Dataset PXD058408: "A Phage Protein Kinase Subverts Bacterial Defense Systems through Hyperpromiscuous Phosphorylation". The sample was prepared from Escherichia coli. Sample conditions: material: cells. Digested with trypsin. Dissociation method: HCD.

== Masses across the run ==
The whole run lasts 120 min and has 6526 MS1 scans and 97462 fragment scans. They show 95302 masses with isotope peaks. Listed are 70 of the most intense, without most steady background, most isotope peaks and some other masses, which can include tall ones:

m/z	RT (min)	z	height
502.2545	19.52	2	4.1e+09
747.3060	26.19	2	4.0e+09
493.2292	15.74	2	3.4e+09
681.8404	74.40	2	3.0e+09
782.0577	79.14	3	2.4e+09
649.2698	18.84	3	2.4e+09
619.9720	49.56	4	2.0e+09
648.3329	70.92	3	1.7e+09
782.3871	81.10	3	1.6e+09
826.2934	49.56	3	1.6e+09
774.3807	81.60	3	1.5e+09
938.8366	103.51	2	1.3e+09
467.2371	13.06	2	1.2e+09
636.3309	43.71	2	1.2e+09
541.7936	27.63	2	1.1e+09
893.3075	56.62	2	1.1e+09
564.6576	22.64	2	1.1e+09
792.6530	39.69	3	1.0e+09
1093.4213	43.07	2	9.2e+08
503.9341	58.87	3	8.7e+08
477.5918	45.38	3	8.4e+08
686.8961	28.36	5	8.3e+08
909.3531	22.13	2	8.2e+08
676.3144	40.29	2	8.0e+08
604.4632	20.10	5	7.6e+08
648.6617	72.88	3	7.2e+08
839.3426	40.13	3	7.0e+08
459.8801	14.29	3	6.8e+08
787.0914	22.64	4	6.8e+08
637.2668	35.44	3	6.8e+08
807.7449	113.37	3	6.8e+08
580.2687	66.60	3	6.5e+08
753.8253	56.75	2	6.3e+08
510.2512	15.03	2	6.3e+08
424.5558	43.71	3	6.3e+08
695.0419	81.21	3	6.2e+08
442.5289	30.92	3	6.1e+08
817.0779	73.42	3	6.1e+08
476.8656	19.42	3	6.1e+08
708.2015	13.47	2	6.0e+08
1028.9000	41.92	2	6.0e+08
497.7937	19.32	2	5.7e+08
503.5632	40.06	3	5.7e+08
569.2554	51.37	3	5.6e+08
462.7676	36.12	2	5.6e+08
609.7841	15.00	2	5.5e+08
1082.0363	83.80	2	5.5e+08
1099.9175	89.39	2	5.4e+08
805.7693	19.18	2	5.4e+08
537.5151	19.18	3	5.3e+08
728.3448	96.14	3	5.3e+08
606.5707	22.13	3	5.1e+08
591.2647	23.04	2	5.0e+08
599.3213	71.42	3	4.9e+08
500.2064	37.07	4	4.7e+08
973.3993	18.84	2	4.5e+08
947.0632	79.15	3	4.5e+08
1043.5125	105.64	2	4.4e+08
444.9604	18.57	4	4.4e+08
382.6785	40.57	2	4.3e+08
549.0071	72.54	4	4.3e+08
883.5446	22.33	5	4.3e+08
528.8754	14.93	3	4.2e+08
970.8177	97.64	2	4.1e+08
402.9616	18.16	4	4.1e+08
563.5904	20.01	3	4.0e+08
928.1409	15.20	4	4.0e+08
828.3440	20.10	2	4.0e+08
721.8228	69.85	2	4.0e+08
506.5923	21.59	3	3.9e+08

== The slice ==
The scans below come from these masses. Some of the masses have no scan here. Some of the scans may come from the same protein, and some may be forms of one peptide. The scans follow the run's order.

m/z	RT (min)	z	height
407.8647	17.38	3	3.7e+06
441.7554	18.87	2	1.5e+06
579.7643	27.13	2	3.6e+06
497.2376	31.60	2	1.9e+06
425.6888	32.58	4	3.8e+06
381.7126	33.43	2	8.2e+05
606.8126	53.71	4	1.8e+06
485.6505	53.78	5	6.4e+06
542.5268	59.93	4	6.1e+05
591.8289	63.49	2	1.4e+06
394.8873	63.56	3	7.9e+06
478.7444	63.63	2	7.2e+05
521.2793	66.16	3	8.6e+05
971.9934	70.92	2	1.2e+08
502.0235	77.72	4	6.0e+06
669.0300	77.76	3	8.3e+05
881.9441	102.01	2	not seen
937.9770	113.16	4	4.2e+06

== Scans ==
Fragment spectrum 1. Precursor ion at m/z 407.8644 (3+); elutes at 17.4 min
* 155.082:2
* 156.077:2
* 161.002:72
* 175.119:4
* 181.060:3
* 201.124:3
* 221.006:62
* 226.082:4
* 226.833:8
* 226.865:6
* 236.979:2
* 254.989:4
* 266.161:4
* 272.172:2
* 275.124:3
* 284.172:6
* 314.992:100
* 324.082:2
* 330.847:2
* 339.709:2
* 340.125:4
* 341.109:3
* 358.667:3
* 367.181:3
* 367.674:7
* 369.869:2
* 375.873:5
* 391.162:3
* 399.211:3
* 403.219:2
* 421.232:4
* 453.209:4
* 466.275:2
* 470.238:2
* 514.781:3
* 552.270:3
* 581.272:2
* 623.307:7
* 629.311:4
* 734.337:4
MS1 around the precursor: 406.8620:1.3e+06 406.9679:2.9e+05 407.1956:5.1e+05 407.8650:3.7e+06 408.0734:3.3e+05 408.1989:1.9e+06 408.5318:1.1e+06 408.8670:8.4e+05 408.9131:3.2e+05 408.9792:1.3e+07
Fragment matches: 284.172 [y2 +HK] | 421.232 [y3 +H] | 552.270 [y4 +M] | 623.307 [y5 +A] | 266.161 [y2-H2O] | 403.219 [y3-H2O] | 734.337 [y6-NH3] | 367.674 [y6-NH3^2] | 226.082 [b2-NH3] | 340.125 [b3-H2O] | 341.109 [b3-NH3] | 453.209 [b4-H2O] | 581.272 [b5-H2O]
Proposed peptide: QNDLQAMHHK
Confidence in the match: good, 90%
Source protein: Dihydroorotate dehydrogenase (quinone) (pyrD, P0A7E2)

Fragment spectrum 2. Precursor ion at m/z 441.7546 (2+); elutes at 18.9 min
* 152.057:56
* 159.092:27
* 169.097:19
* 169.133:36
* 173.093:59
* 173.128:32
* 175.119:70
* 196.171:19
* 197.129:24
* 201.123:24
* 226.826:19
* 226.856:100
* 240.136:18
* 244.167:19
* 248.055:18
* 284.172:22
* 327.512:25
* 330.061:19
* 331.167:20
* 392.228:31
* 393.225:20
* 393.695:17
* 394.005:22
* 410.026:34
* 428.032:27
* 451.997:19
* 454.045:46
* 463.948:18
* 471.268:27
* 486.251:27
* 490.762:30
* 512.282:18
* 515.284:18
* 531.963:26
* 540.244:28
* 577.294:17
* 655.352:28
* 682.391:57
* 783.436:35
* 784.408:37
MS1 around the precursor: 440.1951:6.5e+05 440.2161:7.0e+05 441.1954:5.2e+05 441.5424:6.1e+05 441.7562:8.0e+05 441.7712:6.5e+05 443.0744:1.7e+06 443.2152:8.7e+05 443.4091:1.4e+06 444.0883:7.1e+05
Fragment matches: 284.172 [y2 +HK] | 512.282 [y4 +VE] | 682.391 [y6 +GI] | 783.436 [y7 +T] | 201.123 [b2 +VT] | 240.136 [b3-H2O] | 173.128 [a2]
Proposed peptide: VTGIVEHK
Confidence in the match: firm, 98%
Source protein: Bifunctional protein GlmU (glmU, P0ACC8)

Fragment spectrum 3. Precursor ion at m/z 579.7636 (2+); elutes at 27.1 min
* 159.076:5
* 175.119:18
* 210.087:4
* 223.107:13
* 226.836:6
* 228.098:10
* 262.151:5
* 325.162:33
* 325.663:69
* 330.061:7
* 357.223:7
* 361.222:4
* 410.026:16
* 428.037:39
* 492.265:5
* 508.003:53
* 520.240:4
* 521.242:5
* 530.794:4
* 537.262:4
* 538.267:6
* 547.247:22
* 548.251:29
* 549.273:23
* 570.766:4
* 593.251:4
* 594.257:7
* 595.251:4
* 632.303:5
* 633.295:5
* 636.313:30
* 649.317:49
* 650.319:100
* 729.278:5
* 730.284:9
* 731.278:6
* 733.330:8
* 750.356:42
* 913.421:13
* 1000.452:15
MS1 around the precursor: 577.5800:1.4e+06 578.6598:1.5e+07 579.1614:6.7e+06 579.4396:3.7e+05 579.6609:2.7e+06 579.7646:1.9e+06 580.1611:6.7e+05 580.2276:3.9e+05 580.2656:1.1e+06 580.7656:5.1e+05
Fragment matches: 175.119 [y1 +R] | 262.151 [y2 +S] | 361.222 [y3 +V] | 492.265 [y4 +M] | 636.313 [y6 +SG] | 750.356 [y7 +N] | 913.421 [y8 +Y] | 1000.452 [y9 +S] | 159.076 [b2 +GT] | 733.330 [y7-NH3] | 228.098 [b3-H2O]
Proposed peptide: GTSYNSGMVSR
Confidence in the match: firm, 99%
Source protein: Glutamine--fructose-6-phosphate aminotransferase [isomerizing] (glmS, Q8XEG2)

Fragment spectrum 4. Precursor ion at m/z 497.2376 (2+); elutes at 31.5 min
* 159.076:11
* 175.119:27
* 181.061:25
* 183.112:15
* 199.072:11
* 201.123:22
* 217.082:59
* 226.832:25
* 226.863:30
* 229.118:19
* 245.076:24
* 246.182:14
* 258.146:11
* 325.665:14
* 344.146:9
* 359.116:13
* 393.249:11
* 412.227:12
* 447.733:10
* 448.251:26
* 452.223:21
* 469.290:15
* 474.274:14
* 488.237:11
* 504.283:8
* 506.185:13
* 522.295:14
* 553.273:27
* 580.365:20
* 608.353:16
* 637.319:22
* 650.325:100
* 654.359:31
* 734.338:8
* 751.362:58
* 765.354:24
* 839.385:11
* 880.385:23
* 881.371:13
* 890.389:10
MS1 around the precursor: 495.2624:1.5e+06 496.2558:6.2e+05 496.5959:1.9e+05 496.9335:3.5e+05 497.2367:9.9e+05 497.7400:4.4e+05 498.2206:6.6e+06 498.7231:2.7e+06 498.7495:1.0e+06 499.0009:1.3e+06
Fragment matches: 175.119 [y1 +R] | 452.223 [y4 +GYG] | 553.273 [y5 +T] | 650.325 [y6 +P] | 325.665 [y6^2] | 765.354 [y7 +D] | 880.385 [y8 +D] | 229.118 [b2 +LD] | 344.146 [b3 +D] | 201.123 [a2] | 488.237 [precursor-H2O^2]
Proposed peptide: LDDPTGYGR
Confidence in the match: firm, 99%
Source protein: Bifunctional protein GlmU (glmU, P0ACC8)
Likely also present: DENDEFVK/2 at m/z 498.22, with 245.076 [b2] | 246.182 [y2] | 393.249 [y3] | 522.295 [y4] | 637.319 [y5] | 751.362 [y6]

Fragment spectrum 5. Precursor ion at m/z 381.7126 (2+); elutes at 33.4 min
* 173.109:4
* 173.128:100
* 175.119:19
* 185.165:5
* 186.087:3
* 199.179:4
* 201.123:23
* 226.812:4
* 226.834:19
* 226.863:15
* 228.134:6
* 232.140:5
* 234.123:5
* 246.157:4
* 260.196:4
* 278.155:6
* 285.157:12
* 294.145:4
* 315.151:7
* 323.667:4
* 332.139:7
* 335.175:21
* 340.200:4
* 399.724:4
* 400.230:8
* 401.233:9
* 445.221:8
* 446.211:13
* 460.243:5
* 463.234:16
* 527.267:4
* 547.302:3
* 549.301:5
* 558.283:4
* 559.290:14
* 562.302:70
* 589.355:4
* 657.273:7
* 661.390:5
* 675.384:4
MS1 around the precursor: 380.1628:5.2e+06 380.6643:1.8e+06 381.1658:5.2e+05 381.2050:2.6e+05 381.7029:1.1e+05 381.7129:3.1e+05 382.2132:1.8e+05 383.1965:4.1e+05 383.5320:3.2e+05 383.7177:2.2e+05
Fragment matches: 278.155 [y2 +MK] | 335.175 [y3 +G] | 463.234 [y4 +Q] | 562.302 [y5 +V] | 675.384 [y6 +L] | 201.123 [b2 +SL] | 445.221 [y4-H2O] | 446.211 [y4-NH3] | 173.128 [a2] | 186.087 [internal QG] | 228.134 [internal VQ] | 285.157 [internal VQG]
Proposed peptide: SLVQGMK
Confidence in the match: firm, 99%
Source protein: Dihydroorotate dehydrogenase (quinone) (pyrD, P0A7E2)

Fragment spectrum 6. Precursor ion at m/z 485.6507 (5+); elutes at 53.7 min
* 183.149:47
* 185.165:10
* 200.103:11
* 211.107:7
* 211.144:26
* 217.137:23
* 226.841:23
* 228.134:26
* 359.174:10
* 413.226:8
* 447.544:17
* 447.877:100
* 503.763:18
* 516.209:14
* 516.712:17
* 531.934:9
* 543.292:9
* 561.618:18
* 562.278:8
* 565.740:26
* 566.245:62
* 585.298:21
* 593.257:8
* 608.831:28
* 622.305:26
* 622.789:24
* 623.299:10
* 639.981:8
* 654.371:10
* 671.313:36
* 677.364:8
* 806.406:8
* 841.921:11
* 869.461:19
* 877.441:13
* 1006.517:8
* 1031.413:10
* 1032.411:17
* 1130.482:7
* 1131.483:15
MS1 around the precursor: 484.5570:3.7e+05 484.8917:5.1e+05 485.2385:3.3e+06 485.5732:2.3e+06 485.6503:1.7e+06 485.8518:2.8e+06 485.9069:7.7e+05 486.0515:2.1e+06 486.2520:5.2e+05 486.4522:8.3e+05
Fragment matches: 413.226 [y3 +HTR] | 654.371 [y6 +GIA] | 869.461 [y9 +GGT] | 1006.517 [y10 +H] | 503.763 [y10^2] | 608.831 [y12^2 +PL] | 677.364 [y13^2 +H] | 806.406 [y15^2 +EE] | 841.921 [y16^2 +A] | 561.618 [y16^3] | 877.441 [y17^2 +A] | 585.298 [y17^3] | 228.134 [b2 +VQ] | 359.174 [b3 +M] | 543.292 [b5 +LA] | 211.107 [b2-NH3]
Proposed peptide: VQMLAQAAEEHPLHGGTGIAHTR
Confidence in the match: firm, 99%
Source protein: Glutamine--fructose-6-phosphate aminotransferase [isomerizing] (glmS, Q8XEG2)

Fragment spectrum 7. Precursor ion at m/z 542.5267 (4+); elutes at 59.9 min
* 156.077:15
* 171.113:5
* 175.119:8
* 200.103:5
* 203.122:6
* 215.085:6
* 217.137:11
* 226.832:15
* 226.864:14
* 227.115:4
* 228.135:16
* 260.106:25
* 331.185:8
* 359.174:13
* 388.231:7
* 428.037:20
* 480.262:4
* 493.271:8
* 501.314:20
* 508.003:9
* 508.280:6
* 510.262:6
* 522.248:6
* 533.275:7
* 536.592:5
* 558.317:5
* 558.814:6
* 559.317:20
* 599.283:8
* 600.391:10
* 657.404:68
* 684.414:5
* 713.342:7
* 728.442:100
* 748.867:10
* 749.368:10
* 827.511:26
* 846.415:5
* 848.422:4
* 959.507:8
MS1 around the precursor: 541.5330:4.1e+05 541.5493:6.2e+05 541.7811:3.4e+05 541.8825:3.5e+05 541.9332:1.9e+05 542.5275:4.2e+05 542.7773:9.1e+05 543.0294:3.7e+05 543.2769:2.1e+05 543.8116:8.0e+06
Against scan 6, this peptide measures about 257.14 Da lighter. Recurring here: that scan's b2 and b3. Moved by the same mass, divided by the ion's charge: scan 6's y10 to 749.368 (y8 here), y12^2 to 480.262 (y10^2 here), y16^2 to 713.342 (y14^2 here), y17^2 to 748.867 (y15^2 here).
Fragment matches: 156.077 [y1 +H] | 227.115 [y2 +A] | 749.368 [y8] | 959.507 [y10 +PL] | 480.262 [y10^2] | 713.342 [y14^2] | 748.867 [y15^2 +A] | 848.422 [y17^2 +AQ] | 228.135 [b2 +VQ] | 359.174 [b3 +M] | 331.185 [a3]
Proposed peptide: VQMLAQAAEEHPLHGGTGIAH
Confidence in the match: good, 90%
Source protein: Glutamine--fructose-6-phosphate aminotransferase [isomerizing] (glmS, Q8XEG2)

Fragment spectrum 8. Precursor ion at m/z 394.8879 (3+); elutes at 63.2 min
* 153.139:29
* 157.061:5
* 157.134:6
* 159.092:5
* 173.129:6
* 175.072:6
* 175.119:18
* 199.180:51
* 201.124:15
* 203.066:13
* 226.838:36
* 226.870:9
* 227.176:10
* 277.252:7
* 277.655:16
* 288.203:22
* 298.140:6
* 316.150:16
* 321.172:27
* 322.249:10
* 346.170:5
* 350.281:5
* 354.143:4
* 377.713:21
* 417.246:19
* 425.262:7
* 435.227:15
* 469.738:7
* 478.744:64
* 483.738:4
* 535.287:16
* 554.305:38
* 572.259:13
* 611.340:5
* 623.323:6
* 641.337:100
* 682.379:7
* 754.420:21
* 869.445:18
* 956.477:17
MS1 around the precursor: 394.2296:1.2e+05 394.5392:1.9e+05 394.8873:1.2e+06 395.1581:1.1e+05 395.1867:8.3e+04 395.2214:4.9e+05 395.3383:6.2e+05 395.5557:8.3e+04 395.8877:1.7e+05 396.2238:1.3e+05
Fragment matches: 175.119 [y1 +R] | 288.203 [y2 +L] | 417.246 [y3 +E] | 554.305 [y4 +H] | 277.655 [y4^2] | 641.337 [y5 +S] | 321.172 [y5^2] | 754.420 [y6 +I] | 377.713 [y6^2] | 869.445 [y7 +D] | 435.227 [y7^2] | 956.477 [y8 +S] | 478.744 [y8^2] | 535.287 [y9^2 +L] | 227.176 [b2 +LL] | 623.323 [y5-H2O] | 469.738 [y8-H2O^2] | 611.340 [b6-H2O] | 199.180 [a2] | 173.129 [internal LS-CO] | 175.072 [internal SD-CO] | 201.124 [internal LS] | 203.066 [internal SD] | 298.140 [internal LSD-H2O] | 316.150 [internal LSD] | 354.143 [internal SHE]
Proposed peptide: LLSDISHELR
Confidence in the match: firm, 99%
Source protein: Sensor protein CpxA (cpxA, P0AE84)

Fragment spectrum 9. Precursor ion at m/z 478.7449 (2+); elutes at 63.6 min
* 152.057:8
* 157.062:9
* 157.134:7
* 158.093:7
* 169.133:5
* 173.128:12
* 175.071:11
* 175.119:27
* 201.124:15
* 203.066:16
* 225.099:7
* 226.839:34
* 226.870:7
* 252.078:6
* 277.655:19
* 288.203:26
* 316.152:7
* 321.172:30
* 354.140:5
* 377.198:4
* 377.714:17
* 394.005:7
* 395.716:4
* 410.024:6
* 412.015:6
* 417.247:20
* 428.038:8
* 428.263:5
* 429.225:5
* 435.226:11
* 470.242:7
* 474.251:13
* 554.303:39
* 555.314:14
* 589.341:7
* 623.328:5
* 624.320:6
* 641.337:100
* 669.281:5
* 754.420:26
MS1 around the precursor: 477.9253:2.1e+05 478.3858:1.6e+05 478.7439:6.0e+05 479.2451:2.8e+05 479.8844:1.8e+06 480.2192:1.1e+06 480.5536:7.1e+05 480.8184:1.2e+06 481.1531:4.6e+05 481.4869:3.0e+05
Relative to scan 8, the neutral mass is about 226.17 Da lighter. The peaks in common include that scan's y3, y4, y4^2, y5, y5^2, y6, y6^2 and y7^2.
Fragment matches: 175.119 [y1 +R] | 288.203 [y2 +L] | 417.247 [y3 +E] | 554.303 [y4 +H] | 277.655 [y4^2] | 641.337 [y5 +S] | 321.172 [y5^2] | 754.420 [y6 +I] | 377.714 [y6^2] | 435.226 [y7^2 +D] | 203.066 [b2 +SD] | 316.152 [b3 +I] | 669.281 [b6 +SHE] | 158.093 [y1-NH3] | 623.328 [y5-H2O] | 175.071 [a2] | 173.128 [internal IS-CO] | 201.124 [internal IS] | 225.099 [internal SH] | 354.140 [internal SHE]
Proposed peptide: SDISHELR
Confidence in the match: firm, 99%
Source protein: Sensor protein CpxA (cpxA, P0AE84)

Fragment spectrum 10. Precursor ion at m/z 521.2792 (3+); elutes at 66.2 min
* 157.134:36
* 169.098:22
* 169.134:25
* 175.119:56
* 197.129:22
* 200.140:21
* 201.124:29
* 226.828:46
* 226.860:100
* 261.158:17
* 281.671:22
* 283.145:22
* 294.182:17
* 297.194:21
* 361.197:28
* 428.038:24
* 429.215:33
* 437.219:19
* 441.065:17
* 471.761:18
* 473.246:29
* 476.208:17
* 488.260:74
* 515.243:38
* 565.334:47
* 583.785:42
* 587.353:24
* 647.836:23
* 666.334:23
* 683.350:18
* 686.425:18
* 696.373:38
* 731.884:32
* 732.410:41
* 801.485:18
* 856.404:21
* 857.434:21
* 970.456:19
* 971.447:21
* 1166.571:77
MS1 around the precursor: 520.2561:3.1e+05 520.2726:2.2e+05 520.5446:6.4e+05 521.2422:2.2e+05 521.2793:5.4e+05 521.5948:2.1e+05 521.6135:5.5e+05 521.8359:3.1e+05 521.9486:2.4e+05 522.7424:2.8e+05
Fragment matches: 294.182 [y2 +FK] | 565.334 [y5 +GLT] | 696.373 [y6 +M] | 856.404 [y7 +C[+57.0215]] | 970.456 [y8 +N] | 1166.571 [y10 +PV] | 583.785 [y10^2] | 647.836 [y11^2 +K] | 683.350 [y12^2 +A] | 731.884 [y13^2 +P] | 488.260 [y13^3] | 197.129 [b2 +VP] | 169.134 [a2] | 297.194 [internal PAK]
Proposed peptide: VPAKPVNC[+57.0215]MGLTFK
Confidence in the match: firm, 99%
Source protein: Dihydroorotate dehydrogenase (quinone) (pyrD, P0A7E2)

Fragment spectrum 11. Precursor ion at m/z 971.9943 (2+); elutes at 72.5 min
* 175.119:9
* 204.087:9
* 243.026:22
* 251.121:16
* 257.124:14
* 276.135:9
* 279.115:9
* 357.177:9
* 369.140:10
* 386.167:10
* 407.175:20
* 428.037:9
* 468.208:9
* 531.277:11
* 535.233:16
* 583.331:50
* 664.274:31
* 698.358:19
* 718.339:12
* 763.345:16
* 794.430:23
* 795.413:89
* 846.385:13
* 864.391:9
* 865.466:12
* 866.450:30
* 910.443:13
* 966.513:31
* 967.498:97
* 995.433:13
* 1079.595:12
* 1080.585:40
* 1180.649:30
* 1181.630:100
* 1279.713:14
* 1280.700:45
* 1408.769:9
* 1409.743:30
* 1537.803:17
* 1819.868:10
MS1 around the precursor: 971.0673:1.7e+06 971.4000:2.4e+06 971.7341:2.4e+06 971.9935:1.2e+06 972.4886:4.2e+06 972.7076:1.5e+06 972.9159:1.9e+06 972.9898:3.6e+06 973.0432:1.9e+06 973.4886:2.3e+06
Fragment matches: none made
Proposed peptide: no peptide assigned

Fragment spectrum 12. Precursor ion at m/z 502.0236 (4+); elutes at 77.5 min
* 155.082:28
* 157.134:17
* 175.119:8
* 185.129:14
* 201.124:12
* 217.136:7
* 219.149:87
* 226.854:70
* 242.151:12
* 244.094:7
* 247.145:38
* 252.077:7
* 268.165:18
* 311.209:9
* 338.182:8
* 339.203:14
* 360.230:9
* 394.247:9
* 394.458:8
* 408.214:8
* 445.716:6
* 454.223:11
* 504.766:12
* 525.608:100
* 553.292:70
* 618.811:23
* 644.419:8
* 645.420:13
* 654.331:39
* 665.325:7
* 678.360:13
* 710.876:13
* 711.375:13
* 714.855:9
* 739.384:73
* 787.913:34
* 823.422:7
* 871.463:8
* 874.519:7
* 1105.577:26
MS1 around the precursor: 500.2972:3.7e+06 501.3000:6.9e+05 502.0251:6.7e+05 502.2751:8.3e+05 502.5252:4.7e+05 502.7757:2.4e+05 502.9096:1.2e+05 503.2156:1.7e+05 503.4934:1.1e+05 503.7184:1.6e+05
Fragment matches: 871.463 [y8] | 504.766 [y9^2 +H] | 1105.577 [y10 +P] | 553.292 [y10^2] | 618.811 [y11^2 +M] | 654.331 [y12^2 +A] | 710.876 [y13^2 +L] | 739.384 [y14^2 +G] | 787.913 [y15^2 +P] | 525.608 [y15^3] | 823.422 [y16^2 +A] | 247.145 [b2 +FV] | 360.230 [b3 +I] | 219.149 [a2] | 155.082 [internal PG] | 157.134 [internal IA-CO] | 185.129 [internal IA] | 242.151 [internal GLA] | 268.165 [internal PGL] | 339.203 [internal IAPG] | 711.375 [y13^2 13C]
Proposed peptide: FVIAPGLAMPHGRPEEGVK
Confidence in the match: firm, 99%
Source protein: Ascorbate-specific PTS system EIIA component (ulaC, P69821)

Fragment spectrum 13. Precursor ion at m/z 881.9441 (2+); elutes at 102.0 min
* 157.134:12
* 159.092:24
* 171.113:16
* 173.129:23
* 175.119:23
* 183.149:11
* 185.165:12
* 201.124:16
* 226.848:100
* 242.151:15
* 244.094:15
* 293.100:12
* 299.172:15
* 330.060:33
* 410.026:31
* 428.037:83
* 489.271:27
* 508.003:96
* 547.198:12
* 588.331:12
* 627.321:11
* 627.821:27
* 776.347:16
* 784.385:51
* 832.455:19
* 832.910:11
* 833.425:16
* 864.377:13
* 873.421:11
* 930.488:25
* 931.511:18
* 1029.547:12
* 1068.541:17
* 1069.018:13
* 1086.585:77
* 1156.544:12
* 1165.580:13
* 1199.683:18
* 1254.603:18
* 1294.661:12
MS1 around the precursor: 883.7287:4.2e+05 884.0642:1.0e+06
Fragment matches: 489.271 [y4] | 588.331 [y5 +V] | 930.488 [y8 +DNL] | 1029.547 [y9 +V] | 1086.585 [y10 +G] | 1199.683 [y11 +L] | 547.198 [b5-NH3] | 873.421 [precursor-NH3^2]
Proposed peptide: MGFNNLGVDNLVENVK
Confidence in the match: good, 90%
Source protein: Dihydroorotate dehydrogenase (quinone) (pyrD, P0A7E2)

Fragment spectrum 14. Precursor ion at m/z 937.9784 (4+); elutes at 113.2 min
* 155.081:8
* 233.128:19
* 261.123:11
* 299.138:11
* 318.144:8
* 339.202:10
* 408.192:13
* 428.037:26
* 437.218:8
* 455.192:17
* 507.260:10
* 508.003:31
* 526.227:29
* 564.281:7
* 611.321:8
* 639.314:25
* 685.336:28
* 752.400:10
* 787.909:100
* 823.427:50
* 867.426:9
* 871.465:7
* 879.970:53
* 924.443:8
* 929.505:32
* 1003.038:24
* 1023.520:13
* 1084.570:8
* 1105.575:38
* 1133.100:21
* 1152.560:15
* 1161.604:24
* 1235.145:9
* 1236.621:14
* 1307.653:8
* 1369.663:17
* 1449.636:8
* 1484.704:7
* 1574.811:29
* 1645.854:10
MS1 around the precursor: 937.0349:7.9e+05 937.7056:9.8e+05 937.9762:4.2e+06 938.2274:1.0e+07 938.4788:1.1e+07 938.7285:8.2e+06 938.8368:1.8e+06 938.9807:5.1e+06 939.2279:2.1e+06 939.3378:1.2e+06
Compared with scan 12, this peptide measures about 1743.82 Da heavier. The peaks in common include that scan's y8, y10, y15^2 and y16^2.
Fragment matches: 871.465 [y8] | 1105.575 [y10 +PH] | 1236.621 [y11 +M] | 1307.653 [y12 +A] | 1574.811 [y15 +PGL] | 787.909 [y15^2] | 1645.854 [y16 +A] | 823.427 [y16^2] | 879.970 [y17^2 +I] | 929.505 [y18^2 +V] | 1003.038 [y19^2 +F] | 1084.570 [y20^2 +Y] | 1133.100 [y21^2 +P] | 1161.604 [y22^2 +G] | 1235.145 [y23^2 +F] | 455.192 [b3 +YYQ] | 526.227 [b4 +A] | 639.314 [b5 +I] | 752.400 [b6 +L] | 867.426 [b7 +D] | 924.443 [b8 +G] | 1023.520 [b9 +V] | 1152.560 [b10 +E] | 1484.704 [b13 +QFG] | 299.138 [a2] | 611.321 [a5] | 155.081 [internal GP] | 233.128 [internal PY-CO] | 261.123 [internal PY] | 318.144 [internal GPY] | 339.202 [internal IAPG] | 408.192 [internal PYF] | 507.260 [internal PYFV]
Proposed peptide: YYQAILDGVEQFGPYFVIAPGLAMPHGRPEEGVK
Confidence in the match: firm, 99%
Source protein: Ascorbate-specific PTS system EIIA component (ulaC, P69821)

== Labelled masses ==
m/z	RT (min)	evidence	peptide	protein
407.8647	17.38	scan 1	QNDLQAMHHK	pyrD
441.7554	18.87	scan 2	VTGIVEHK	glmU
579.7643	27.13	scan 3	GTSYNSGMVSR	glmS
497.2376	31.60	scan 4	LDDPTGYGR	glmU
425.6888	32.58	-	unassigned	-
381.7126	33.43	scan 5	SLVQGMK	pyrD
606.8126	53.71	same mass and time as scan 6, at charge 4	VQMLAQAAEEHPLHGGTGIAHTR	glmS
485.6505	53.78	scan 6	VQMLAQAAEEHPLHGGTGIAHTR	glmS
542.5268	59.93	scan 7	VQMLAQAAEEHPLHGGTGIAH	glmS
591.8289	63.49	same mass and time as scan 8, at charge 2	LLSDISHELR	cpxA
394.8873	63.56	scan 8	LLSDISHELR	cpxA
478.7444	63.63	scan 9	SDISHELR	cpxA
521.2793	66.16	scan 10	VPAKPVNC[+57.0215]MGLTFK	pyrD
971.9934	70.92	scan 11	unassigned	-
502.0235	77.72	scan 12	FVIAPGLAMPHGRPEEGVK	ulaC
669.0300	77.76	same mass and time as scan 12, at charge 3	FVIAPGLAMPHGRPEEGVK	ulaC
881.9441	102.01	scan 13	MGFNNLGVDNLVENVK	pyrD
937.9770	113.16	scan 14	YYQAILDGVEQFGPYFVIAPGLAMPHGRPEEGVK	ulaC

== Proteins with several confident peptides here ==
- Scans 1, 5, 10 and 13: 4 peptides of Dihydroorotate dehydrogenase (quinone) (pyrD, P0A7E2). These scans cover residues 42-55, 113-128, 201-210 and 252-258 of its 336 residues.
- Scans 2 and 4: 2 peptides of Bifunctional protein GlmU (glmU, P0ACC8). These scans cover residues 133-141 and 149-156 of its 456 residues.
- Scans 3, 6 and 7: 3 peptides of Glutamine--fructose-6-phosphate aminotransferase [isomerizing] (glmS, Q8XEG2). These scans cover residues 52-74 and 302-312 of its 609 residues.
- Scans 8 and 9: 2 peptides of Sensor protein CpxA (cpxA, P0AE84). These scans cover residues 242-251 of its 457 residues.
- Scans 12 and 14: 2 peptides of Ascorbate-specific PTS system EIIA component (ulaC, P69821). These scans cover residues 43-76 of its 154 residues.